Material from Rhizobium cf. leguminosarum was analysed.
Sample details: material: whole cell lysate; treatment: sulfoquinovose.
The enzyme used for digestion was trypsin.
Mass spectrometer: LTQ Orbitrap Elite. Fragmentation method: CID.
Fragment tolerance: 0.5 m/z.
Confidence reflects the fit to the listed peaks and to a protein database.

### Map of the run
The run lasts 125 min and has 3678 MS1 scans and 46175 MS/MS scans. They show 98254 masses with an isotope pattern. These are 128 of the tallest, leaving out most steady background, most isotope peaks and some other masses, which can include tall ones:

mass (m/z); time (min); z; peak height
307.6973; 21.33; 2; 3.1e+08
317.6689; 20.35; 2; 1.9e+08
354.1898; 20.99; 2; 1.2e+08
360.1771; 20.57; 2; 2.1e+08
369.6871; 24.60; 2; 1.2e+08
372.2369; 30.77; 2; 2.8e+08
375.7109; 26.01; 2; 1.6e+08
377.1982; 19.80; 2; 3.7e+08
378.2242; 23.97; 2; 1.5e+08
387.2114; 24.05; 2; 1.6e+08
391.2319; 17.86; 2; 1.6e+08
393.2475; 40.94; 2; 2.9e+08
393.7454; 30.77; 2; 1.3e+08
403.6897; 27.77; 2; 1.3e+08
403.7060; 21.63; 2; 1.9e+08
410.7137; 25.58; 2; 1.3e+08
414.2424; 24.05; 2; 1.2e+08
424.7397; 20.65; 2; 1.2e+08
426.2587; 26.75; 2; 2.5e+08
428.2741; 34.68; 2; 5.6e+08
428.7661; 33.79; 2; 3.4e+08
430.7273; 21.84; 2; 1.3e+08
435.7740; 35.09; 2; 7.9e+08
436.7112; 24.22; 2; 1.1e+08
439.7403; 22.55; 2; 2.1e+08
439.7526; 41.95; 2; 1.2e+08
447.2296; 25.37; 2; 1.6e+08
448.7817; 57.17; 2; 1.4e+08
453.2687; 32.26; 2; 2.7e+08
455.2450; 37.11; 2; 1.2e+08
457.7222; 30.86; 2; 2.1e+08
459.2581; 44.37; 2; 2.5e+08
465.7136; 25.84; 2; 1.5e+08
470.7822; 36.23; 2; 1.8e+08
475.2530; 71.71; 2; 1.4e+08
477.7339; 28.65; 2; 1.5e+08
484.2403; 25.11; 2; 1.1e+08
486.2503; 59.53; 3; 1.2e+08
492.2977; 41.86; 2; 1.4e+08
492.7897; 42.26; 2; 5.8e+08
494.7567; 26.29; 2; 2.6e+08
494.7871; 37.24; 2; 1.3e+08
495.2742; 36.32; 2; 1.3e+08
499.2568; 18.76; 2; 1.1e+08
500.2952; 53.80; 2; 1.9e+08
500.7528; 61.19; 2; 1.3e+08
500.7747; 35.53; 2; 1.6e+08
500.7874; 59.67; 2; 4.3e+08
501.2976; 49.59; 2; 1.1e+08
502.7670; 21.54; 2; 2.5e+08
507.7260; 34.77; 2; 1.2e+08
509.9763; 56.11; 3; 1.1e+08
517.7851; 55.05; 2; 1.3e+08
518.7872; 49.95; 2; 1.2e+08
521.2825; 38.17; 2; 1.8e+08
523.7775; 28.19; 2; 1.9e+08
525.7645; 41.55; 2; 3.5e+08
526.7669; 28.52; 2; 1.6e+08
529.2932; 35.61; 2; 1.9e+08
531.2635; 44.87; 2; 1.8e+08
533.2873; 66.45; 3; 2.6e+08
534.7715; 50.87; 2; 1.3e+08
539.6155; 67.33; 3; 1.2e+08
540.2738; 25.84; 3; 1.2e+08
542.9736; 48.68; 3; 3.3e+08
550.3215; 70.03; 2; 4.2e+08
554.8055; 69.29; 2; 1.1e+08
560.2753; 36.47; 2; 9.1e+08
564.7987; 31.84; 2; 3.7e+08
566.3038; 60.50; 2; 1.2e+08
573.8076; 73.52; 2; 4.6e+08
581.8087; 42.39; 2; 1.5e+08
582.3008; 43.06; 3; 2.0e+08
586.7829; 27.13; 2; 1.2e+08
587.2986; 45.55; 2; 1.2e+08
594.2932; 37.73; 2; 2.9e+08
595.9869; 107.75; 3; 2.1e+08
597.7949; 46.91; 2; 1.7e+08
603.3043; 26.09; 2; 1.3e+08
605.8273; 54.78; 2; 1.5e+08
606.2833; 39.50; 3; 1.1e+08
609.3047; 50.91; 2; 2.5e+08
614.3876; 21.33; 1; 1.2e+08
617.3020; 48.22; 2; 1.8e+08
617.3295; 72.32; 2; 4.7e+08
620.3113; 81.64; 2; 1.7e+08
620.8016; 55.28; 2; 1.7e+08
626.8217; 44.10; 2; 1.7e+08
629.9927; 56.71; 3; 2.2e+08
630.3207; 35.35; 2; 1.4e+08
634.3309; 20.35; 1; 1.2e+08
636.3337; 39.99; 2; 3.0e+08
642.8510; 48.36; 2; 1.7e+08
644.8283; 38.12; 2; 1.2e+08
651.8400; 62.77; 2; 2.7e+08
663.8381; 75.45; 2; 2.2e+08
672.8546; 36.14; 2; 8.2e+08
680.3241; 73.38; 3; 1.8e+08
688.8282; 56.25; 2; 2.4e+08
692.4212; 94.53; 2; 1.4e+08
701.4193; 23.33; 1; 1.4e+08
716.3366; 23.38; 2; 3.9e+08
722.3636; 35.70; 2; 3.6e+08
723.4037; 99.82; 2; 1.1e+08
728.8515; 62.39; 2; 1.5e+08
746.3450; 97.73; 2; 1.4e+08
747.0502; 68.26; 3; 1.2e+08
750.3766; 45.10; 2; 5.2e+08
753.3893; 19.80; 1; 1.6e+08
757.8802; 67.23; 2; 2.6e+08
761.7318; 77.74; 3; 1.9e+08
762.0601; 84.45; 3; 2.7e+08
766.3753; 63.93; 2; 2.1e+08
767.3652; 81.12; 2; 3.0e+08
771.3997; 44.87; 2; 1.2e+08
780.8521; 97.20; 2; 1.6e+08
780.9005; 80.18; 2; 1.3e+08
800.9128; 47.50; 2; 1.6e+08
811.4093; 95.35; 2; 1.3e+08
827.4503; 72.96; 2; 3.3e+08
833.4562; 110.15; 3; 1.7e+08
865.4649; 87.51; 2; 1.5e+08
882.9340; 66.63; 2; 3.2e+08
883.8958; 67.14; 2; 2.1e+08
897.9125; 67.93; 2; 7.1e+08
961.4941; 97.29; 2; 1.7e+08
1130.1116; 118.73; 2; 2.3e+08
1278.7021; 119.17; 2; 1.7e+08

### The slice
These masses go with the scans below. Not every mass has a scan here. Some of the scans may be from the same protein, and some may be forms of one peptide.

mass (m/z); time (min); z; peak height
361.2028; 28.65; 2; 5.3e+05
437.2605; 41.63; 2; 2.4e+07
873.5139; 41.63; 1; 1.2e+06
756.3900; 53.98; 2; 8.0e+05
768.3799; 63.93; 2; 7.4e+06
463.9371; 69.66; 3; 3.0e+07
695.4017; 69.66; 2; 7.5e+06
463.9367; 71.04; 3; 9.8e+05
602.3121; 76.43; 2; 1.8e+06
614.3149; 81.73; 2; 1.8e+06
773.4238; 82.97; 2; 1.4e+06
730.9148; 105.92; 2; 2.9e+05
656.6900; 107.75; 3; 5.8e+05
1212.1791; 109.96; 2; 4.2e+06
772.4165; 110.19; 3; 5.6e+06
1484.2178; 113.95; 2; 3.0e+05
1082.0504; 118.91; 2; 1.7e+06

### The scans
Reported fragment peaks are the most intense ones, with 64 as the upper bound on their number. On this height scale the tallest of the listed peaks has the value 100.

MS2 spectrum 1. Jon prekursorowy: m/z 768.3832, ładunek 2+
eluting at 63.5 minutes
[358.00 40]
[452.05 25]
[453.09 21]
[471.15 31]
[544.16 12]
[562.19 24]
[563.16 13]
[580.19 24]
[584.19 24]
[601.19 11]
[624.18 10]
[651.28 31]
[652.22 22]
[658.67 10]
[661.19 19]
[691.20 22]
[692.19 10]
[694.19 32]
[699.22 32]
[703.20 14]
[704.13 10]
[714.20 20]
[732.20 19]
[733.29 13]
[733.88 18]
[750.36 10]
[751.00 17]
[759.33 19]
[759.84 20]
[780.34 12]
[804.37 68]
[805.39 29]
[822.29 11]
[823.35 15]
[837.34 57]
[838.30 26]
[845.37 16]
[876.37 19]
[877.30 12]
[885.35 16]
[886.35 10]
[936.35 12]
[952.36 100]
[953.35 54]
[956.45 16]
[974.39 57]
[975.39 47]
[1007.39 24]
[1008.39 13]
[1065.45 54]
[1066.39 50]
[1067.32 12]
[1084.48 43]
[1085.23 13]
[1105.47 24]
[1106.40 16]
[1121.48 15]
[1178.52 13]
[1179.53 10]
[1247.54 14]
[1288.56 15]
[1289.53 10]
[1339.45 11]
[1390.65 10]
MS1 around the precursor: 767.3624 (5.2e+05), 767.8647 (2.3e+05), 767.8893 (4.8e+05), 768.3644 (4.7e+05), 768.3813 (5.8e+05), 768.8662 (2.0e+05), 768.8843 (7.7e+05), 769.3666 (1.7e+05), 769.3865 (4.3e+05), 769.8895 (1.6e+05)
Sequence: no confident match

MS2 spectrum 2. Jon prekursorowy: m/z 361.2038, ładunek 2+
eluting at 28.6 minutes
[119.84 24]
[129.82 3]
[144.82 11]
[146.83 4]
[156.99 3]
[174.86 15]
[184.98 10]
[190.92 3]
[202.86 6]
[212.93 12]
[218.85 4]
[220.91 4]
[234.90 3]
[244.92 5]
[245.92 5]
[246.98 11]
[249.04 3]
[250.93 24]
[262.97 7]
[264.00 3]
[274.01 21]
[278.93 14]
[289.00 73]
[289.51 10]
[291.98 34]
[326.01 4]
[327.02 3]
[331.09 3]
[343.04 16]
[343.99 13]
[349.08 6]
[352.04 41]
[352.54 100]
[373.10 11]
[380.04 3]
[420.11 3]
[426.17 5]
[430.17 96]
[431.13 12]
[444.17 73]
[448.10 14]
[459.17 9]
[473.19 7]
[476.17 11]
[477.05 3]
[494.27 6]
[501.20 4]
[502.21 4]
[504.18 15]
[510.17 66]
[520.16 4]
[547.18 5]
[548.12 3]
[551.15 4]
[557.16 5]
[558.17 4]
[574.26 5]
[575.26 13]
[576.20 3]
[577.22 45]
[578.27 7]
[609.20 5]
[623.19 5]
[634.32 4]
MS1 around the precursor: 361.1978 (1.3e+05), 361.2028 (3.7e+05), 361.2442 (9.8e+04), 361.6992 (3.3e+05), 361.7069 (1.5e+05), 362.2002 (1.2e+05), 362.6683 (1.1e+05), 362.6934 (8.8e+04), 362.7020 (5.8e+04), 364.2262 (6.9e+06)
Sequence: SGFGVVR
P(correct): 99%
Labelled peaks:
[119.84 24] [Imm-F]
[129.82 3] [?]
[144.82 11] [b2]
[146.83 4] [?]
[156.99 3] [y1-H2O]
[174.86 15] [y1]
[184.98 10] [?]
[190.92 3] [?]
[202.86 6] [?]
[212.93 12] [?]
[218.85 4] [?]
[220.91 4] [?]
[234.90 3] [?]
[244.92 5] [?]
[245.92 5] [?]
[246.98 11] [?]
[249.04 3] [?]
[250.93 24] [?]
[262.97 7] [?]
[264.00 3] [?]
[274.01 21] [y2 or b3-H2O]
[278.93 14] [?]
[289.00 73] [y5 2+]
[289.51 10] [?]
[291.98 34] [b3]
[326.01 4] [?]
[327.02 3] [?]
[331.09 3] [b4-H2O]
[343.04 16] [?]
[343.99 13] [?]
[349.08 6] [b4]
[352.04 41] [?]
[352.54 100] [parent-H2O 2+]
[373.10 11] [y3]
[380.04 3] [?]
[420.11 3] [a5]
[426.17 5] [?]
[430.17 96] [y4]
[431.13 12] [y4 M+1]
[444.17 73] [?]
[448.10 14] [b5]
[459.17 9] [?]
[473.19 7] [?]
[476.17 11] [?]
[477.05 3] [?]
[494.27 6] [?]
[501.20 4] [?]
[502.21 4] [?]
[504.18 15] [?]
[510.17 66] [?]
[520.16 4] [?]
[547.18 5] [b6]
[548.12 3] [?]
[551.15 4] [?]
[557.16 5] [?]
[558.17 4] [?]
[574.26 5] [?]
[575.26 13] [?]
[576.20 3] [?]
[577.22 45] [y5]
[578.27 7] [y5 M+1]
[609.20 5] [?]
[623.19 5] [?]
[634.32 4] [y6]

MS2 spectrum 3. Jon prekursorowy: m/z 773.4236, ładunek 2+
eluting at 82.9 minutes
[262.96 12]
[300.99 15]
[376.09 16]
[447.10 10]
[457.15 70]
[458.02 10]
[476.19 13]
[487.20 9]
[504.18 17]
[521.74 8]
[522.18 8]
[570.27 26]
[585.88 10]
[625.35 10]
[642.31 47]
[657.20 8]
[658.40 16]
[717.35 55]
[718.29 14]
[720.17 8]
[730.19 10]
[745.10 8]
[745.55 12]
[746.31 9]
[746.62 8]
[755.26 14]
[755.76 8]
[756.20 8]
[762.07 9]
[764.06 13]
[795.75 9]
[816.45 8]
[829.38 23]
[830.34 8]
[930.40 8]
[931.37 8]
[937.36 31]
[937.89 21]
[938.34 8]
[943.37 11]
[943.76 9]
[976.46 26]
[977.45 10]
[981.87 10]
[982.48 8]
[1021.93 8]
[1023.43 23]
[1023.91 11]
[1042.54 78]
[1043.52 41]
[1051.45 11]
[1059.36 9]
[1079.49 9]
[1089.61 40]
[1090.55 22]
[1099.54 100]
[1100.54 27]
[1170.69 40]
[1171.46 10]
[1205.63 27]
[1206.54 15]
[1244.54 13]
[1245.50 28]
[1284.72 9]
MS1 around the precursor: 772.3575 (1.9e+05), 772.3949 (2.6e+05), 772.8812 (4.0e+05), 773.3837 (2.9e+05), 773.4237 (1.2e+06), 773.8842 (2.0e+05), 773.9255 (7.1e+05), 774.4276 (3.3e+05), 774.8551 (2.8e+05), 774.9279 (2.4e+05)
Sequence: VYLAGPEVFLPNAR
P(correct): 99%
Labelled peaks:
[262.96 12] [b2]
[300.99 15] [?]
[376.09 16] [b3]
[447.10 10] [b4]
[457.15 70] [y4]
[458.02 10] [y4 M+1]
[476.19 13] [a5]
[487.20 9] [?]
[504.18 17] [b5]
[521.74 8] [y9 2+]
[522.18 8] [?]
[570.27 26] [y5]
[585.88 10] [y11 2+]
[625.35 10] [?]
[642.31 47] [y12 2+]
[657.20 8] [?]
[658.40 16] [?]
[717.35 55] [y6]
[718.29 14] [y6 M+1]
[720.17 8] [?]
[730.19 10] [b7]
[745.10 8] [?]
[745.55 12] [?]
[746.31 9] [?]
[746.62 8] [?]
[755.26 14] [?]
[755.76 8] [?]
[756.20 8] [?]
[762.07 9] [?]
[764.06 13] [?]
[795.75 9] [?]
[816.45 8] [y7]
[829.38 23] [b8]
[830.34 8] [b8 M+1]
[930.40 8] [?]
[931.37 8] [?]
[937.36 31] [?]
[937.89 21] [?]
[938.34 8] [?]
[943.37 11] [?]
[943.76 9] [?]
[976.46 26] [b9]
[977.45 10] [b9 M+1]
[981.87 10] [?]
[982.48 8] [?]
[1021.93 8] [?]
[1023.43 23] [?]
[1023.91 11] [?]
[1042.54 78] [y9]
[1043.52 41] [y9 M+1]
[1051.45 11] [?]
[1059.36 9] [?]
[1079.49 9] [?]
[1089.61 40] [b10]
[1090.55 22] [b10 M+1]
[1099.54 100] [y10]
[1100.54 27] [y10 M+1]
[1170.69 40] [y11]
[1171.46 10] [?]
[1205.63 27] [?]
[1206.54 15] [?]
[1244.54 13] [?]
[1245.50 28] [?]
[1284.72 9] [?]

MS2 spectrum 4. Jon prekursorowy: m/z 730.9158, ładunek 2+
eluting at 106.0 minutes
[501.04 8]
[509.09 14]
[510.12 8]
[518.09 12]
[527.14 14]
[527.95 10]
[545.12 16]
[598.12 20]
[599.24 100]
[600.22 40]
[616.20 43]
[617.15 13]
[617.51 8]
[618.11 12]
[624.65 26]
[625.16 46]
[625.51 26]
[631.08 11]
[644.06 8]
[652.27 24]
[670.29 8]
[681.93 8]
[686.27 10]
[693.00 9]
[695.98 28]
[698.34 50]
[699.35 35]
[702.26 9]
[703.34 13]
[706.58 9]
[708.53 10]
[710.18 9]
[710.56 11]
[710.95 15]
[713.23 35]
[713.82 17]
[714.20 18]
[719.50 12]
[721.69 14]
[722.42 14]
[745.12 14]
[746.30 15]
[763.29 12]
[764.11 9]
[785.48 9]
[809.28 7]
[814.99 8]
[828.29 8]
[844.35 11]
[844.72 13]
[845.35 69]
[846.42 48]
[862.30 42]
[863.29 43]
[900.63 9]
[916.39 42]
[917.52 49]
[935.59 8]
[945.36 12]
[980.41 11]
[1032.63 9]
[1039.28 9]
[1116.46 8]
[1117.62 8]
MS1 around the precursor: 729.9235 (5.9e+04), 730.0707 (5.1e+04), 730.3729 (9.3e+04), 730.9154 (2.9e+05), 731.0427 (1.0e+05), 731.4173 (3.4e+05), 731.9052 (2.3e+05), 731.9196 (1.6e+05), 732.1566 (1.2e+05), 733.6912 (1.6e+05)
Sequence: SAWSLAFVPTLIR
P(correct): 95%
Labelled peaks:
[501.04 8] [?]
[509.09 14] [?]
[510.12 8] [?]
[518.09 12] [?]
[527.14 14] [b5-H2O]
[527.95 10] [?]
[545.12 16] [b5]
[598.12 20] [b6-H2O]
[599.24 100] [y5]
[600.22 40] [y5 M+1]
[616.20 43] [b6]
[617.15 13] [b6 M+1]
[617.51 8] [?]
[618.11 12] [?]
[624.65 26] [?]
[625.16 46] [?]
[625.51 26] [?]
[631.08 11] [?]
[644.06 8] [?]
[652.27 24] [?]
[670.29 8] [?]
[681.93 8] [?]
[686.27 10] [?]
[693.00 9] [?]
[695.98 28] [?]
[698.34 50] [y6]
[699.35 35] [?]
[702.26 9] [?]
[703.34 13] [?]
[706.58 9] [?]
[708.53 10] [?]
[710.18 9] [?]
[710.56 11] [?]
[710.95 15] [?]
[713.23 35] [?]
[713.82 17] [?]
[714.20 18] [?]
[719.50 12] [?]
[721.69 14] [?]
[722.42 14] [?]
[745.12 14] [?]
[746.30 15] [?]
[763.29 12] [b7]
[764.11 9] [?]
[785.48 9] [?]
[809.28 7] [?]
[814.99 8] [?]
[828.29 8] [y7-NH3]
[844.35 11] [b8-H2O]
[844.72 13] [?]
[845.35 69] [y7]
[846.42 48] [?]
[862.30 42] [b8]
[863.29 43] [?]
[900.63 9] [?]
[916.39 42] [y8]
[917.52 49] [?]
[935.59 8] [?]
[945.36 12] [?]
[980.41 11] [?]
[1032.63 9] [?]
[1039.28 9] [?]
[1116.46 8] [y10]
[1117.62 8] [?]

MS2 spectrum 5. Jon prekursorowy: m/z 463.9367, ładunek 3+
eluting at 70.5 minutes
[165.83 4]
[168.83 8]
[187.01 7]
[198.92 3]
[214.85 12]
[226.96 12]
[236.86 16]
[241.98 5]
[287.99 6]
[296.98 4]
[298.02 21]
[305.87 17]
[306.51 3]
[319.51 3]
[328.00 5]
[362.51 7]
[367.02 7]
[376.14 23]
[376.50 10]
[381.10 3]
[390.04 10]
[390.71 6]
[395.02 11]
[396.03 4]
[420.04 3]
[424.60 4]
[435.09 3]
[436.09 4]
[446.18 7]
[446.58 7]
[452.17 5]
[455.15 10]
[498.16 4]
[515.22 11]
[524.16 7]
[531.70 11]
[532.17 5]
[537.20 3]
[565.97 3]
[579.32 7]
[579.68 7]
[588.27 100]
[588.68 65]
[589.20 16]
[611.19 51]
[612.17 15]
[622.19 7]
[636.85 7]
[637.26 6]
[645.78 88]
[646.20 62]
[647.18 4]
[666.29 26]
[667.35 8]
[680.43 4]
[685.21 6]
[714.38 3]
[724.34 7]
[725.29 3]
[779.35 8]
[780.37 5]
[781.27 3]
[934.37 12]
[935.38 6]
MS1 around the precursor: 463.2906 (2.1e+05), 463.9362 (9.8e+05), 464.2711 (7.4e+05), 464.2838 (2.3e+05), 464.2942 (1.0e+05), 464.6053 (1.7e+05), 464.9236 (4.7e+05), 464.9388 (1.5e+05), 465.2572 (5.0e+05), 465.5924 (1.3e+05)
Sequence: VDLKPLISETFK
P(correct): 99%
Labelled peaks:
[165.83 4] [?]
[168.83 8] [?]
[187.01 7] [a2]
[198.92 3] [?]
[214.85 12] [b2]
[226.96 12] [?]
[236.86 16] [?]
[241.98 5] [?]
[287.99 6] [?]
[296.98 4] [?]
[298.02 21] [?]
[305.87 17] [?]
[306.51 3] [?]
[319.51 3] [?]
[328.00 5] [b3]
[362.51 7] [?]
[367.02 7] [?]
[376.14 23] [?]
[376.50 10] [?]
[381.10 3] [?]
[390.04 10] [b7 2+]
[390.71 6] [?]
[395.02 11] [y3]
[396.03 4] [?]
[420.04 3] [?]
[424.60 4] [?]
[435.09 3] [?]
[436.09 4] [?]
[446.18 7] [?]
[446.58 7] [?]
[452.17 5] [?]
[455.15 10] [?]
[498.16 4] [b9 2+]
[515.22 11] [?]
[524.16 7] [y4]
[531.70 11] [y9 2+]
[532.17 5] [?]
[537.20 3] [?]
[565.97 3] [?]
[579.32 7] [?]
[579.68 7] [?]
[588.27 100] [y10 2+]
[588.68 65] [?]
[589.20 16] [?]
[611.19 51] [y5]
[612.17 15] [y5 M+1]
[622.19 7] [b11 2+]
[636.85 7] [?]
[637.26 6] [?]
[645.78 88] [y11 2+]
[646.20 62] [?]
[647.18 4] [?]
[666.29 26] [b6]
[667.35 8] [b6 M+1]
[680.43 4] [?]
[685.21 6] [?]
[714.38 3] [?]
[724.34 7] [y6]
[725.29 3] [y6 M+1]
[779.35 8] [b7]
[780.37 5] [?]
[781.27 3] [?]
[934.37 12] [y8]
[935.38 6] [y8 M+1]

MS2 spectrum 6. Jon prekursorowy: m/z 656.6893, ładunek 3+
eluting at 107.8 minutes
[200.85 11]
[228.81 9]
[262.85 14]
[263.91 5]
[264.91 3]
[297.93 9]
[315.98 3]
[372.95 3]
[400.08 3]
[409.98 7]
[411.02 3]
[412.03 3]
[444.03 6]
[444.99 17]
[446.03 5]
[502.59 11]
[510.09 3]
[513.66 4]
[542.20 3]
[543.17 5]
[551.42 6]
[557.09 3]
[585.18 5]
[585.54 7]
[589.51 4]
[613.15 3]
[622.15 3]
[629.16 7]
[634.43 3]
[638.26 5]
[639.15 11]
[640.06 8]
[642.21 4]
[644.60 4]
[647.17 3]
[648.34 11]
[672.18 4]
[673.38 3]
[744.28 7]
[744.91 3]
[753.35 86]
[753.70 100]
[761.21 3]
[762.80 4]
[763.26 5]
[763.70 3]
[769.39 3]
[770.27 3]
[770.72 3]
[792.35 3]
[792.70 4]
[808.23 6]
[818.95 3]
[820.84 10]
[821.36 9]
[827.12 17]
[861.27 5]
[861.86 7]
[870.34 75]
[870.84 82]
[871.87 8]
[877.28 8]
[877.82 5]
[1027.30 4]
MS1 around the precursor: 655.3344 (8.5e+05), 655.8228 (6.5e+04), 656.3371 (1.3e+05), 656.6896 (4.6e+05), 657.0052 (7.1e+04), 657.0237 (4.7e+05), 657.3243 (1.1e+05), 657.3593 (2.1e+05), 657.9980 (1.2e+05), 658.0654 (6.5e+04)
Sequence: DISFPIPIHYLDLATPR
P(correct): 99%
Labelled peaks:
[200.85 11] [?]
[228.81 9] [?]
[262.85 14] [?]
[263.91 5] [?]
[264.91 3] [?]
[297.93 9] [?]
[315.98 3] [?]
[372.95 3] [?]
[400.08 3] [?]
[409.98 7] [?]
[411.02 3] [?]
[412.03 3] [?]
[444.03 6] [?]
[444.99 17] [?]
[446.03 5] [?]
[502.59 11] [y13 3+ or b9-NH3 2+]
[510.09 3] [?]
[513.66 4] [?]
[542.20 3] [?]
[543.17 5] [?]
[551.42 6] [?]
[557.09 3] [?]
[585.18 5] [?]
[585.54 7] [?]
[589.51 4] [?]
[613.15 3] [?]
[622.15 3] [?]
[629.16 7] [?]
[634.43 3] [?]
[638.26 5] [?]
[639.15 11] [?]
[640.06 8] [?]
[642.21 4] [?]
[644.60 4] [?]
[647.17 3] [?]
[648.34 11] [y11 2+]
[672.18 4] [?]
[673.38 3] [?]
[744.28 7] [?]
[744.91 3] [?]
[753.35 86] [?]
[753.70 100] [y13 2+]
[761.21 3] [?]
[762.80 4] [?]
[763.26 5] [?]
[763.70 3] [?]
[769.39 3] [?]
[770.27 3] [b7]
[770.72 3] [?]
[792.35 3] [?]
[792.70 4] [?]
[808.23 6] [?]
[818.95 3] [?]
[820.84 10] [?]
[821.36 9] [?]
[827.12 17] [y14 2+]
[861.27 5] [?]
[861.86 7] [?]
[870.34 75] [?]
[870.84 82] [y15 2+]
[871.87 8] [?]
[877.28 8] [?]
[877.82 5] [?]
[1027.30 4] [?]

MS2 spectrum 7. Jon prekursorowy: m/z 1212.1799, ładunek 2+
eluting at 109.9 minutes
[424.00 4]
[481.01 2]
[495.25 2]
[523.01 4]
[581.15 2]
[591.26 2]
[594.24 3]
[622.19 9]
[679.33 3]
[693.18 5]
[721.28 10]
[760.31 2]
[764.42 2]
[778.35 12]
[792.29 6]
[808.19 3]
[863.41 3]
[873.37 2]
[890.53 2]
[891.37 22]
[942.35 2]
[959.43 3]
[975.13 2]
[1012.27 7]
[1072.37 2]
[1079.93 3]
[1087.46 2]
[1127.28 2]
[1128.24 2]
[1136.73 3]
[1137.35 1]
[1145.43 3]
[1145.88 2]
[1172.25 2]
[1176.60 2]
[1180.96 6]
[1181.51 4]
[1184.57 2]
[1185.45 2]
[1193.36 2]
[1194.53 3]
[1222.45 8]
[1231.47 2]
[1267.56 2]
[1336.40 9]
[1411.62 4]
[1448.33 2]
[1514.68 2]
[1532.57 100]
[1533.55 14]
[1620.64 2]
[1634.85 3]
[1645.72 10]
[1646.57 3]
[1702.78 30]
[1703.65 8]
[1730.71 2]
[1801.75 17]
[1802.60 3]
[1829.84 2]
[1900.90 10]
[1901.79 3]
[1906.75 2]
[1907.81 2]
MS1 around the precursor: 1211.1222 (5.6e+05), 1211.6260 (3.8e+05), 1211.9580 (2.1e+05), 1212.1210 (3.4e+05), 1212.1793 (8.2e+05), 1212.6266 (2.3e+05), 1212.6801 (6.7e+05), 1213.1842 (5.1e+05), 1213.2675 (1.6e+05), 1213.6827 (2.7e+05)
Sequence: PGGVIVVVGLPVNPIGFDVSTASTK
P(correct): 99%
Labelled peaks:
[424.00 4] [b5]
[481.01 2] [?]
[495.25 2] [?]
[523.01 4] [b6]
[581.15 2] [?]
[591.26 2] [?]
[594.24 3] [?]
[622.19 9] [b7]
[679.33 3] [?]
[693.18 5] [y7]
[721.28 10] [b8]
[760.31 2] [b9-H2O]
[764.42 2] [?]
[778.35 12] [b9]
[792.29 6] [?]
[808.19 3] [y8]
[863.41 3] [a10]
[873.37 2] [b10-H2O]
[890.53 2] [?]
[891.37 22] [b10]
[942.35 2] [?]
[959.43 3] [?]
[975.13 2] [?]
[1012.27 7] [y10]
[1072.37 2] [?]
[1079.93 3] [?]
[1087.46 2] [b12]
[1127.28 2] [?]
[1128.24 2] [?]
[1136.73 3] [?]
[1137.35 1] [?]
[1145.43 3] [?]
[1145.88 2] [?]
[1172.25 2] [?]
[1176.60 2] [?]
[1180.96 6] [?]
[1181.51 4] [?]
[1184.57 2] [b13-NH3]
[1185.45 2] [b13-NH3 M+1]
[1193.36 2] [?]
[1194.53 3] [?]
[1222.45 8] [y12]
[1231.47 2] [?]
[1267.56 2] [?]
[1336.40 9] [y13]
[1411.62 4] [b15]
[1448.33 2] [?]
[1514.68 2] [?]
[1532.57 100] [y15]
[1533.55 14] [y15 M+1]
[1620.64 2] [?]
[1634.85 3] [?]
[1645.72 10] [y16]
[1646.57 3] [y16 M+1]
[1702.78 30] [y17]
[1703.65 8] [y17 M+1]
[1730.71 2] [b18]
[1801.75 17] [y18]
[1802.60 3] [y18 M+1]
[1829.84 2] [b19]
[1900.90 10] [y19]
[1901.79 3] [y19 M+1]
[1906.75 2] [?]
[1907.81 2] [?]

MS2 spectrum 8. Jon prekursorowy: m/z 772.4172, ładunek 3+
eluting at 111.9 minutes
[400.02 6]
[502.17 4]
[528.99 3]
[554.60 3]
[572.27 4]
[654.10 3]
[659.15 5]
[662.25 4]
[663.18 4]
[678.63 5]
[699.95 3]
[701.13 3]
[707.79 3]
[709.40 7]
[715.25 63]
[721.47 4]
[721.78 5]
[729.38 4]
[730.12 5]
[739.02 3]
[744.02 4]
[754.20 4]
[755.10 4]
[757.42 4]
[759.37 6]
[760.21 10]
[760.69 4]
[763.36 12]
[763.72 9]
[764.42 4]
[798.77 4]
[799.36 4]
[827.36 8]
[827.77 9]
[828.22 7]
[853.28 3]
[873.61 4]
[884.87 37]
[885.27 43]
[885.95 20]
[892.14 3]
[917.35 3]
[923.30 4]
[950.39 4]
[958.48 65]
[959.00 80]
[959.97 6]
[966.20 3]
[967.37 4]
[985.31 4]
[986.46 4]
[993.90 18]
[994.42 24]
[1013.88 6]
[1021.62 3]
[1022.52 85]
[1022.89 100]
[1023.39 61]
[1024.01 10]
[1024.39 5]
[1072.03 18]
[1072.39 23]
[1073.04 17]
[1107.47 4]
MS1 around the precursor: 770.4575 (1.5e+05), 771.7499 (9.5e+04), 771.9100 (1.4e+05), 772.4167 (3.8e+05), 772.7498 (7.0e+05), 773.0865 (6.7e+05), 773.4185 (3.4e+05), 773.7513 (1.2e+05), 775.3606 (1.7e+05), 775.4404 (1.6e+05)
Sequence: unknown

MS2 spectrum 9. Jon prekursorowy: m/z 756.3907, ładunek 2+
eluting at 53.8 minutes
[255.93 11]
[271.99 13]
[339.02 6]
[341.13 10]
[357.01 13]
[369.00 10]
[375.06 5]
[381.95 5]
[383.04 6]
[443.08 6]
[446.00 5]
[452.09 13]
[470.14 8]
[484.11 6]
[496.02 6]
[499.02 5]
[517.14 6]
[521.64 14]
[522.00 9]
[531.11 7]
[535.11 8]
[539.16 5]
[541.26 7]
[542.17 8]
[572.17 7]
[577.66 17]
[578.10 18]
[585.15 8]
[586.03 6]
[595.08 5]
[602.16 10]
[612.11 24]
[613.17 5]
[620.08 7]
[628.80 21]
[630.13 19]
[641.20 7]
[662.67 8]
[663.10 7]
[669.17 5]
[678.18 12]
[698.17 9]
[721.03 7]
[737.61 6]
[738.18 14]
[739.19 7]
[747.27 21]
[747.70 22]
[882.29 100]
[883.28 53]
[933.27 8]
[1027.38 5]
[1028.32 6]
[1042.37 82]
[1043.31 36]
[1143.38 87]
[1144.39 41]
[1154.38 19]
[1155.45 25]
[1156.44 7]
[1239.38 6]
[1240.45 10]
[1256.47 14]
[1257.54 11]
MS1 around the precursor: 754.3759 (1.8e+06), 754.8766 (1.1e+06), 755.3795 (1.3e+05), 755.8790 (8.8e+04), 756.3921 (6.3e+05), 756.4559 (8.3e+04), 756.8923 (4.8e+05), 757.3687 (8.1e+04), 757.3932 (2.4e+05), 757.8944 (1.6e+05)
Sequence: VGVITC[+57.0215]PSYSSLTK
P(correct): 99%
Labelled peaks:
[255.93 11] [b3]
[271.99 13] [?]
[339.02 6] [?]
[341.13 10] [a4]
[357.01 13] [?]
[369.00 10] [b4]
[375.06 5] [?]
[381.95 5] [?]
[383.04 6] [?]
[443.08 6] [?]
[446.00 5] [?]
[452.09 13] [b5-H2O]
[470.14 8] [b5]
[484.11 6] [?]
[496.02 6] [?]
[499.02 5] [?]
[517.14 6] [y5-H2O]
[521.64 14] [y9 2+]
[522.00 9] [?]
[531.11 7] [?]
[535.11 8] [y5]
[539.16 5] [?]
[541.26 7] [?]
[542.17 8] [?]
[572.17 7] [y10 2+]
[577.66 17] [?]
[578.10 18] [?]
[585.15 8] [?]
[586.03 6] [?]
[595.08 5] [?]
[602.16 10] [a6]
[612.11 24] [b6-H2O]
[613.17 5] [?]
[620.08 7] [?]
[628.80 21] [y11 2+]
[630.13 19] [b6]
[641.20 7] [?]
[662.67 8] [?]
[663.10 7] [?]
[669.17 5] [y12-H2O 2+]
[678.18 12] [y12 2+]
[698.17 9] [y6]
[721.03 7] [?]
[737.61 6] [?]
[738.18 14] [?]
[739.19 7] [?]
[747.27 21] [parent-H2O 2+]
[747.70 22] [?]
[882.29 100] [y8]
[883.28 53] [y8 M+1]
[933.27 8] [?]
[1027.38 5] [?]
[1028.32 6] [?]
[1042.37 82] [y9]
[1043.31 36] [y9 M+1]
[1143.38 87] [y10]
[1144.39 41] [y10 M+1]
[1154.38 19] [?]
[1155.45 25] [?]
[1156.44 7] [?]
[1239.38 6] [y11-NH3]
[1240.45 10] [?]
[1256.47 14] [y11]
[1257.54 11] [y11 M+1]

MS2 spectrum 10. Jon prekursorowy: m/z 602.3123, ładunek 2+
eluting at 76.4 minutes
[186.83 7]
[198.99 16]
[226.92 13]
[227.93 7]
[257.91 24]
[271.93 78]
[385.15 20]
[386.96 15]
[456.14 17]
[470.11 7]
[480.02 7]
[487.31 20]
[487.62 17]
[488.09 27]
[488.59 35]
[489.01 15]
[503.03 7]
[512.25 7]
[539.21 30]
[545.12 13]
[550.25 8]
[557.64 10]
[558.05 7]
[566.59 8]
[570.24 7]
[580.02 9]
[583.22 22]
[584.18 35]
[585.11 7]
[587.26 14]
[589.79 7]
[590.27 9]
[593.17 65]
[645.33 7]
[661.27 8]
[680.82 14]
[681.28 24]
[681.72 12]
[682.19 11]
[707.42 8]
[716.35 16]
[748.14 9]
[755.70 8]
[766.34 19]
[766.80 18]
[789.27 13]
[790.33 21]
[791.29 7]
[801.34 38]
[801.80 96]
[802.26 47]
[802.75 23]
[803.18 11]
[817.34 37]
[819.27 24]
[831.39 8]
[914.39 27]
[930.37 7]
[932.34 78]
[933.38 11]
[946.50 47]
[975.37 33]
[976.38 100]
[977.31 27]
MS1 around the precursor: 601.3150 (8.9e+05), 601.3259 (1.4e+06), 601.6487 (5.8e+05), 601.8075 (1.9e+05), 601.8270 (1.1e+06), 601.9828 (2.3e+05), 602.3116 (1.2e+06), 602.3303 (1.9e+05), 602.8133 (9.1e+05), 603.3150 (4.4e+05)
Sequence: AWETIM[+15.9949]ALPR
P(correct): 99%
Labelled peaks:
[186.83 7] [?]
[198.99 16] [?]
[226.92 13] [?]
[227.93 7] [?]
[257.91 24] [b2]
[271.93 78] [y2]
[385.15 20] [y3]
[386.96 15] [b3]
[456.14 17] [y4]
[470.11 7] [b4-H2O]
[480.02 7] [?]
[487.31 20] [?]
[487.62 17] [?]
[488.09 27] [b4]
[488.59 35] [?]
[489.01 15] [?]
[503.03 7] [?]
[512.25 7] [?]
[539.21 30] [?]
[545.12 13] [?]
[550.25 8] [?]
[557.64 10] [?]
[558.05 7] [?]
[566.59 8] [y9 2+]
[570.24 7] [?]
[580.02 9] [?]
[583.22 22] [b5-H2O]
[584.18 35] [?]
[585.11 7] [?]
[587.26 14] [?]
[589.79 7] [?]
[590.27 9] [?]
[593.17 65] [parent-H2O 2+]
[645.33 7] [?]
[661.27 8] [?]
[680.82 14] [?]
[681.28 24] [?]
[681.72 12] [?]
[682.19 11] [?]
[707.42 8] [?]
[716.35 16] [y6]
[748.14 9] [b6]
[755.70 8] [?]
[766.34 19] [?]
[766.80 18] [?]
[789.27 13] [?]
[790.33 21] [?]
[791.29 7] [?]
[801.34 38] [b7-H2O]
[801.80 96] [?]
[802.26 47] [?]
[802.75 23] [?]
[803.18 11] [?]
[817.34 37] [y7]
[819.27 24] [b7]
[831.39 8] [?]
[914.39 27] [b8-H2O]
[930.37 7] [?]
[932.34 78] [b8]
[933.38 11] [b8 M+1]
[946.50 47] [y8]
[975.37 33] [?]
[976.38 100] [?]
[977.31 27] [?]

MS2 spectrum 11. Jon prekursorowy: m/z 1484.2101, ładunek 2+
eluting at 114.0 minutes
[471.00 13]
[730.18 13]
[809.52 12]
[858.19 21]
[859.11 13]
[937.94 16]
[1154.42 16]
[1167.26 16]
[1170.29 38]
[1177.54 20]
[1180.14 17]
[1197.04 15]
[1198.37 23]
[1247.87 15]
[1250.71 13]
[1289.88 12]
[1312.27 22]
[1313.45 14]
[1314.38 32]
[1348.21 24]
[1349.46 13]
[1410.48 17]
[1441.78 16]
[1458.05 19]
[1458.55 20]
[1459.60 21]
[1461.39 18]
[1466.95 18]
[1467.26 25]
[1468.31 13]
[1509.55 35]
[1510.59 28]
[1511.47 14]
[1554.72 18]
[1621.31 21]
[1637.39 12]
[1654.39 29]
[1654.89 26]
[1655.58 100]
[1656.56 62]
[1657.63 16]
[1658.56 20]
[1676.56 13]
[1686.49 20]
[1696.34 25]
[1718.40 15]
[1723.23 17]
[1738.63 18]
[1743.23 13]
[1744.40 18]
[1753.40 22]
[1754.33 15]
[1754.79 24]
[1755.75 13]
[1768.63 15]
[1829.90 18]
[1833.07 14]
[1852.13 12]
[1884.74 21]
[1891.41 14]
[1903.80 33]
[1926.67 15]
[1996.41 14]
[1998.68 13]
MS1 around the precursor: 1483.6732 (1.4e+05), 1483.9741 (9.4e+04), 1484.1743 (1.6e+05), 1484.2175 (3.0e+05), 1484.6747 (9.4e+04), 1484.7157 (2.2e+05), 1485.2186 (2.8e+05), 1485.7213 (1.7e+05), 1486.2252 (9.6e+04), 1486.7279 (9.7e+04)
Sequence: no peptide assigned

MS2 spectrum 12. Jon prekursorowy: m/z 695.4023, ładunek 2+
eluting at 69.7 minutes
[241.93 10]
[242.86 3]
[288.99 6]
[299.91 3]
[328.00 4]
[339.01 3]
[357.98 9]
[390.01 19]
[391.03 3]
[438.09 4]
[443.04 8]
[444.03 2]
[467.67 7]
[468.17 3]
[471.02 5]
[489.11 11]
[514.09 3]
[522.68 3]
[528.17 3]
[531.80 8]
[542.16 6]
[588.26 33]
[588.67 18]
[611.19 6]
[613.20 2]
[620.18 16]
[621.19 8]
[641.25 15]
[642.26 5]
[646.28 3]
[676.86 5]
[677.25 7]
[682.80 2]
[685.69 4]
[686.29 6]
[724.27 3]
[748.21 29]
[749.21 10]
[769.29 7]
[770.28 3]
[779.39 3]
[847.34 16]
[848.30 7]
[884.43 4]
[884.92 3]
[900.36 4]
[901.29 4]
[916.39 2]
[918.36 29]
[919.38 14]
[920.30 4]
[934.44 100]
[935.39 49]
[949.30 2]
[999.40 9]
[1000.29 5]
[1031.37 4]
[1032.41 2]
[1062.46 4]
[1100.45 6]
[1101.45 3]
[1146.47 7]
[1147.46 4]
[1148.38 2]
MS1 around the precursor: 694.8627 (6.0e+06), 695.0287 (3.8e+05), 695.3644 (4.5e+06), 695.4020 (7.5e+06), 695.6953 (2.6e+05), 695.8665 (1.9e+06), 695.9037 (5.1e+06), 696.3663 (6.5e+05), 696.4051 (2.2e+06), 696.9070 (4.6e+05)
The same neutral mass as scan 5, in a different charge state. Shared peaks include scan 5's b7, y5, y6, y8, y9 2+ and y10 2+.
Sequence: VDLKPLISETFK
P(correct): 98%
Labelled peaks:
[241.93 10] [?]
[242.86 3] [?]
[288.99 6] [?]
[299.91 3] [?]
[328.00 4] [?]
[339.01 3] [?]
[357.98 9] [?]
[390.01 19] [?]
[391.03 3] [?]
[438.09 4] [?]
[443.04 8] [?]
[444.03 2] [?]
[467.67 7] [?]
[468.17 3] [?]
[471.02 5] [?]
[489.11 11] [?]
[514.09 3] [?]
[522.68 3] [?]
[528.17 3] [?]
[531.80 8] [y9 2+]
[542.16 6] [?]
[588.26 33] [y10 2+]
[588.67 18] [?]
[611.19 6] [y5]
[613.20 2] [?]
[620.18 16] [?]
[621.19 8] [?]
[641.25 15] [?]
[642.26 5] [?]
[646.28 3] [?]
[676.86 5] [?]
[677.25 7] [?]
[682.80 2] [?]
[685.69 4] [?]
[686.29 6] [?]
[724.27 3] [y6]
[748.21 29] [?]
[749.21 10] [?]
[769.29 7] [?]
[770.28 3] [?]
[779.39 3] [b7]
[847.34 16] [?]
[848.30 7] [?]
[884.43 4] [?]
[884.92 3] [?]
[900.36 4] [?]
[901.29 4] [?]
[916.39 2] [?]
[918.36 29] [?]
[919.38 14] [?]
[920.30 4] [?]
[934.44 100] [y8]
[935.39 49] [y8 M+1]
[949.30 2] [?]
[999.40 9] [?]
[1000.29 5] [?]
[1031.37 4] [?]
[1032.41 2] [?]
[1062.46 4] [?]
[1100.45 6] [?]
[1101.45 3] [?]
[1146.47 7] [?]
[1147.46 4] [?]
[1148.38 2] [?]

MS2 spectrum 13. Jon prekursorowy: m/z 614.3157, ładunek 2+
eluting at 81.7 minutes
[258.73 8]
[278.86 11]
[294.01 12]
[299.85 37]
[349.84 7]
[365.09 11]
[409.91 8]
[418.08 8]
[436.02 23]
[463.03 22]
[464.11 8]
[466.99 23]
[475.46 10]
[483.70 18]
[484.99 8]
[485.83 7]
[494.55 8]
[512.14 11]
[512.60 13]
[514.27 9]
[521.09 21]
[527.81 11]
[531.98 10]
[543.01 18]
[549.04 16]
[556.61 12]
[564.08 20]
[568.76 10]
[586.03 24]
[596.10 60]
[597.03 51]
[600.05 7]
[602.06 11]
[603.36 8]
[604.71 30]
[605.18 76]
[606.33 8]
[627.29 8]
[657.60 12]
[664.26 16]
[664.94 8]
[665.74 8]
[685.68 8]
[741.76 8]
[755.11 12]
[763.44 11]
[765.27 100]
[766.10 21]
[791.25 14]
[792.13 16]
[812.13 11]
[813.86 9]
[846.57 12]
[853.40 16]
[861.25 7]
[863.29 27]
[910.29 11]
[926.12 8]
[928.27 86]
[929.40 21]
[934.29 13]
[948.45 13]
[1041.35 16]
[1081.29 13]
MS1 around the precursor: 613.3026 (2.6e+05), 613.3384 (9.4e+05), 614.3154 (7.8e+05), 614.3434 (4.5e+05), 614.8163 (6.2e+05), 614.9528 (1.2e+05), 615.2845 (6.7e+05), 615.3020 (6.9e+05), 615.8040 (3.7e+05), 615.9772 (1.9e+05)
Sequence: DALYTDLAAFK
P(correct): 99%
Labelled peaks:
[258.73 8] [?]
[278.86 11] [?]
[294.01 12] [y2]
[299.85 37] [b3]
[349.84 7] [?]
[365.09 11] [y3]
[409.91 8] [?]
[418.08 8] [y4-H2O]
[436.02 23] [y4]
[463.03 22] [b4]
[464.11 8] [b4 M+1]
[466.99 23] [?]
[475.46 10] [?]
[483.70 18] [?]
[484.99 8] [?]
[485.83 7] [?]
[494.55 8] [?]
[512.14 11] [?]
[512.60 13] [?]
[514.27 9] [?]
[521.09 21] [y9 2+]
[527.81 11] [?]
[531.98 10] [?]
[543.01 18] [?]
[549.04 16] [y5]
[556.61 12] [y10 2+]
[564.08 20] [b5]
[568.76 10] [?]
[586.03 24] [?]
[596.10 60] [?]
[597.03 51] [?]
[600.05 7] [?]
[602.06 11] [?]
[603.36 8] [?]
[604.71 30] [?]
[605.18 76] [parent-H2O 2+]
[606.33 8] [?]
[627.29 8] [?]
[657.60 12] [?]
[664.26 16] [y6]
[664.94 8] [?]
[665.74 8] [?]
[685.68 8] [?]
[741.76 8] [?]
[755.11 12] [?]
[763.44 11] [?]
[765.27 100] [y7]
[766.10 21] [y7 M+1]
[791.25 14] [?]
[792.13 16] [b7]
[812.13 11] [?]
[813.86 9] [?]
[846.57 12] [?]
[853.40 16] [?]
[861.25 7] [?]
[863.29 27] [b8]
[910.29 11] [y8-H2O]
[926.12 8] [?]
[928.27 86] [y8]
[929.40 21] [y8 M+1]
[934.29 13] [b9]
[948.45 13] [?]
[1041.35 16] [y9]
[1081.29 13] [b10]

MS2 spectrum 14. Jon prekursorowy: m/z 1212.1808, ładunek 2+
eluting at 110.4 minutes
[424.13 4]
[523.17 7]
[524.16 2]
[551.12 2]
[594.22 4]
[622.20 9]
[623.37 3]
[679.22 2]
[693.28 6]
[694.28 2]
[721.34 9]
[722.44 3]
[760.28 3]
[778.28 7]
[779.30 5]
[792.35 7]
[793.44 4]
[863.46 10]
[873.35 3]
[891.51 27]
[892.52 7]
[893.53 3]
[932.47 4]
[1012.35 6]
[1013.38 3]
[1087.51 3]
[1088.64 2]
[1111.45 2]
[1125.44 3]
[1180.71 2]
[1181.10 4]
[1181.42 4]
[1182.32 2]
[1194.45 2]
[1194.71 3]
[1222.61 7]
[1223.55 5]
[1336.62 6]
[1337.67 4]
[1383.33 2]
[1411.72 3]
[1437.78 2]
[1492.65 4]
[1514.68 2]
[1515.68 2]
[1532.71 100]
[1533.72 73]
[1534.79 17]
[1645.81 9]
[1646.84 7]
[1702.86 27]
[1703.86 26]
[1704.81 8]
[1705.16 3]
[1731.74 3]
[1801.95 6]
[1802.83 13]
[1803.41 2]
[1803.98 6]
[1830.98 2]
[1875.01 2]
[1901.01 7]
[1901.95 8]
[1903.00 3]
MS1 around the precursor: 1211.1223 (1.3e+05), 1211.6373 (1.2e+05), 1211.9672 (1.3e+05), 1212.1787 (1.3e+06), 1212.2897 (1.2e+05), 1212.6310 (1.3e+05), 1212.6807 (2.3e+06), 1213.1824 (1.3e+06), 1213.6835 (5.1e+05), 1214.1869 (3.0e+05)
The same precursor as scan 7. The peaks in common include scan 7's y7, y10, y12, y13, y15, y16, y17 and y19.
Sequence: PGGVIVVVGLPVNPIGFDVSTASTK
P(correct): 99%
Labelled peaks:
[424.13 4] [b5]
[523.17 7] [b6]
[524.16 2] [b6 M+1]
[551.12 2] [?]
[594.22 4] [y6]
[622.20 9] [b7]
[623.37 3] [b7 M+1]
[679.22 2] [?]
[693.28 6] [y7]
[694.28 2] [y7 M+1]
[721.34 9] [b8]
[722.44 3] [b8 M+1]
[760.28 3] [?]
[778.28 7] [b9]
[779.30 5] [?]
[792.35 7] [?]
[793.44 4] [?]
[863.46 10] [a10]
[873.35 3] [?]
[891.51 27] [b10]
[892.52 7] [b10 M+1]
[893.53 3] [?]
[932.47 4] [?]
[1012.35 6] [y10]
[1013.38 3] [y10 M+1]
[1087.51 3] [b12]
[1088.64 2] [b12 M+1]
[1111.45 2] [?]
[1125.44 3] [y11]
[1180.71 2] [?]
[1181.10 4] [?]
[1181.42 4] [?]
[1182.32 2] [?]
[1194.45 2] [?]
[1194.71 3] [?]
[1222.61 7] [y12]
[1223.55 5] [y12 M+1]
[1336.62 6] [y13]
[1337.67 4] [y13 M+1]
[1383.33 2] [?]
[1411.72 3] [b15]
[1437.78 2] [?]
[1492.65 4] [?]
[1514.68 2] [y15-H2O]
[1515.68 2] [?]
[1532.71 100] [y15]
[1533.72 73] [y15 M+1]
[1534.79 17] [?]
[1645.81 9] [y16]
[1646.84 7] [y16 M+1]
[1702.86 27] [y17]
[1703.86 26] [y17 M+1]
[1704.81 8] [?]
[1705.16 3] [?]
[1731.74 3] [?]
[1801.95 6] [?]
[1802.83 13] [?]
[1803.41 2] [?]
[1803.98 6] [?]
[1830.98 2] [?]
[1875.01 2] [?]
[1901.01 7] [y19]
[1901.95 8] [y19 M+1]
[1903.00 3] [?]

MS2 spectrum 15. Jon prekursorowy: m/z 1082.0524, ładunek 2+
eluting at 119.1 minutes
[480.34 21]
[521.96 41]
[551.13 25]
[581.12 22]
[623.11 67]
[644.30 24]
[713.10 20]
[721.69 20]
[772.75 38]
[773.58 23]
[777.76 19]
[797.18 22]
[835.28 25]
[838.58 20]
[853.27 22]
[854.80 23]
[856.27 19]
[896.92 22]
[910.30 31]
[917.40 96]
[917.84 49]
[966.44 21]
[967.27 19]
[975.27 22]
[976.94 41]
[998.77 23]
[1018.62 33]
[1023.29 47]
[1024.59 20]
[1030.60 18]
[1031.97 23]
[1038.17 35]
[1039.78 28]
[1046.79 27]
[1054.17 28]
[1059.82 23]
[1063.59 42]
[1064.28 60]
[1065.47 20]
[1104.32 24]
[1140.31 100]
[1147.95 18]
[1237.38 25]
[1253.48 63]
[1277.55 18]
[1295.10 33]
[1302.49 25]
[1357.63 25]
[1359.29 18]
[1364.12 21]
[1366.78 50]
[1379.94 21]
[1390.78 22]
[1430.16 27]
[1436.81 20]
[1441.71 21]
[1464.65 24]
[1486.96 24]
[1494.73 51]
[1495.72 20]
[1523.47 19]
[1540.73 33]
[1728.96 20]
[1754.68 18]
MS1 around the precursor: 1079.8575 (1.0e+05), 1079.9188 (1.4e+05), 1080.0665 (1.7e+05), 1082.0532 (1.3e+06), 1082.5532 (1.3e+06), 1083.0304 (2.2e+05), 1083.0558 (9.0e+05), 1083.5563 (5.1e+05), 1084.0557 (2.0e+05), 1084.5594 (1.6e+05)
Sequence: SLEPELGALLSSMLVTMTDR
P(correct): 99%
Labelled peaks:
[480.34 21] [?]
[521.96 41] [y4]
[551.13 25] [?]
[581.12 22] [?]
[623.11 67] [y5]
[644.30 24] [?]
[713.10 20] [?]
[721.69 20] [?]
[772.75 38] [?]
[773.58 23] [?]
[777.76 19] [?]
[797.18 22] [b8]
[835.28 25] [y7]
[838.58 20] [?]
[853.27 22] [?]
[854.80 23] [?]
[856.27 19] [?]
[896.92 22] [?]
[910.30 31] [b9]
[917.40 96] [y17 2+]
[917.84 49] [?]
[966.44 21] [y8]
[967.27 19] [?]
[975.27 22] [?]
[976.94 41] [?]
[998.77 23] [?]
[1018.62 33] [?]
[1023.29 47] [b10]
[1024.59 20] [?]
[1030.60 18] [?]
[1031.97 23] [?]
[1038.17 35] [?]
[1039.78 28] [?]
[1046.79 27] [?]
[1054.17 28] [?]
[1059.82 23] [?]
[1063.59 42] [?]
[1064.28 60] [?]
[1065.47 20] [?]
[1104.32 24] [?]
[1140.31 100] [y10]
[1147.95 18] [?]
[1237.38 25] [?]
[1253.48 63] [y11]
[1277.55 18] [?]
[1295.10 33] [?]
[1302.49 25] [?]
[1357.63 25] [?]
[1359.29 18] [?]
[1364.12 21] [?]
[1366.78 50] [y12]
[1379.94 21] [?]
[1390.78 22] [?]
[1430.16 27] [?]
[1436.81 20] [?]
[1441.71 21] [b14]
[1464.65 24] [?]
[1486.96 24] [?]
[1494.73 51] [y14]
[1495.72 20] [y14 M+1]
[1523.47 19] [?]
[1540.73 33] [b15]
[1728.96 20] [?]
[1754.68 18] [b17-H2O]

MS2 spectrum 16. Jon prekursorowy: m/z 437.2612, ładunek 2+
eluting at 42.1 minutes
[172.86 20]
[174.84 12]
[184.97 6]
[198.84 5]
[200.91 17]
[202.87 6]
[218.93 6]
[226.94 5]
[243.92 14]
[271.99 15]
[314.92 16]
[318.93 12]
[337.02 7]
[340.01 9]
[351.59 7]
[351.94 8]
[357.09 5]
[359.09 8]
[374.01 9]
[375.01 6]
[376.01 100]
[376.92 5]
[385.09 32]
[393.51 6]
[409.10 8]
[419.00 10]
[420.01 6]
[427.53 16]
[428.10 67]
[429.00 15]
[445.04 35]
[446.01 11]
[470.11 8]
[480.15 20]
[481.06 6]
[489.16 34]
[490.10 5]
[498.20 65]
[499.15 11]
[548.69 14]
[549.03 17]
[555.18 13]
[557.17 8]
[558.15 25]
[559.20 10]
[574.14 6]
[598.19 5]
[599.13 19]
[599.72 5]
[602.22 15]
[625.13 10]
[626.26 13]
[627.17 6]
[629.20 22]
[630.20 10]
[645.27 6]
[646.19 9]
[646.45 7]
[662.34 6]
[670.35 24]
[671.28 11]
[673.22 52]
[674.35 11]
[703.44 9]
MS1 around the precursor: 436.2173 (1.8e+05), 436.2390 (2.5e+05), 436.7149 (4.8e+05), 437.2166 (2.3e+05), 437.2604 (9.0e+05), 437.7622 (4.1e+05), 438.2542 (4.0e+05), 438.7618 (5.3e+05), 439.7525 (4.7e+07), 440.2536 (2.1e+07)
Sequence: SIALLGSGR
P(correct): 99%
Labelled peaks:
[172.86 20] [?]
[174.84 12] [y1]
[184.97 6] [?]
[198.84 5] [?]
[200.91 17] [b2]
[202.87 6] [?]
[218.93 6] [?]
[226.94 5] [?]
[243.92 14] [a3]
[271.99 15] [b3]
[314.92 16] [?]
[318.93 12] [y3]
[337.02 7] [y7 2+]
[340.01 9] [?]
[351.59 7] [?]
[351.94 8] [?]
[357.09 5] [a4]
[359.09 8] [y4-NH3]
[374.01 9] [?]
[375.01 6] [?]
[376.01 100] [y4]
[376.92 5] [y4 M+1]
[385.09 32] [b4]
[393.51 6] [?]
[409.10 8] [?]
[419.00 10] [?]
[420.01 6] [?]
[427.53 16] [?]
[428.10 67] [parent-H2O 2+]
[429.00 15] [?]
[445.04 35] [?]
[446.01 11] [?]
[470.11 8] [?]
[480.15 20] [b5-H2O]
[481.06 6] [b5-H2O M+1]
[489.16 34] [y5]
[490.10 5] [y5 M+1]
[498.20 65] [b5]
[499.15 11] [b5 M+1]
[548.69 14] [?]
[549.03 17] [?]
[555.18 13] [b6]
[557.17 8] [?]
[558.15 25] [?]
[559.20 10] [?]
[574.14 6] [?]
[598.19 5] [?]
[599.13 19] [?]
[599.72 5] [?]
[602.22 15] [y6]
[625.13 10] [?]
[626.26 13] [?]
[627.17 6] [?]
[629.20 22] [?]
[630.20 10] [?]
[645.27 6] [?]
[646.19 9] [?]
[646.45 7] [?]
[662.34 6] [?]
[670.35 24] [?]
[671.28 11] [?]
[673.22 52] [y7]
[674.35 11] [y7 M+1]
[703.44 9] [?]

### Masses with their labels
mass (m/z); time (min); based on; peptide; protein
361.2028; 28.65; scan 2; SGFGVVR; glutamine--fructose-6-phosphate transaminase (isomerizing) (A0A7Y2R037)
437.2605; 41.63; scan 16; SIALLGSGR; Sulfurtransferase (A0A179BVN9)
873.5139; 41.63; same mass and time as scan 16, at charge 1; SIALLGSGR; Sulfurtransferase (A0A179BVN9)
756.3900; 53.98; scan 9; VGVITC[+57.0215]PSYSSLTK; Aminomethyltransferase (A0A154IQB0)
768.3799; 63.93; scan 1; unknown; -
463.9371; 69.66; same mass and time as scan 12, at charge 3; VDLKPLISETFK; Sulfurtransferase (A0A179BVN9)
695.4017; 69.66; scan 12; VDLKPLISETFK; Sulfurtransferase (A0A179BVN9)
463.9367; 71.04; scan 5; VDLKPLISETFK; Sulfurtransferase (A0A179BVN9)
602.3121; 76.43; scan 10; AWETIM[+15.9949]ALPR; Sulfurtransferase (A0A179BVN9)
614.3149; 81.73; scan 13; DALYTDLAAFK; Nucleoside 2-deoxyribosyltransferase (A0A6P0B7M4)
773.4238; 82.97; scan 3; VYLAGPEVFLPNAR; Nucleoside 2-deoxyribosyltransferase (A0A6P0B7M4)
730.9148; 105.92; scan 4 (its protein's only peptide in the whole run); SAWSLAFVPTLIR; ABC transporter permease (A0A179BXQ7) (rests on one peptide)
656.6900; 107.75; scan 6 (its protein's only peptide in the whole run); DISFPIPIHYLDLATPR; Glycosyltransferase (A0A7Y2RBY5) (rests on one peptide)
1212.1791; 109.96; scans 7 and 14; PGGVIVVVGLPVNPIGFDVSTASTK; Sulfurtransferase (A0A179BVN9)
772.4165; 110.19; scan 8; unknown; -
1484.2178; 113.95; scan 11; unknown; -
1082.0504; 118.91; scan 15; SLEPELGALLSSMLVTMTDR; glutamine--fructose-6-phosphate transaminase (isomerizing) (A0A7Y2R037)

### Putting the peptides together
- Scans 2 and 15: 2 peptides of glutamine--fructose-6-phosphate transaminase (isomerizing) (HLI17_01035, A0A7Y2R037, Rhizobium laguerreae). These scans cover residues 13-32 and 242-248 of its 302 residues.
- Scans 3 and 13: 2 peptides of Nucleoside 2-deoxyribosyltransferase (GR204_18235, A0A6P0B7M4, Rhizobium leguminosarum). These scans cover residues 5-18 and 168-178 of its 189 residues.
- Scans 5, 7, 10, 12, 14 and 16: 4 peptides of Sulfurtransferase (A4U53_00165, A0A179BVN9, Rhizobium leguminosarum). These scans cover residues 250-284 and 301-321 of its 347 residues.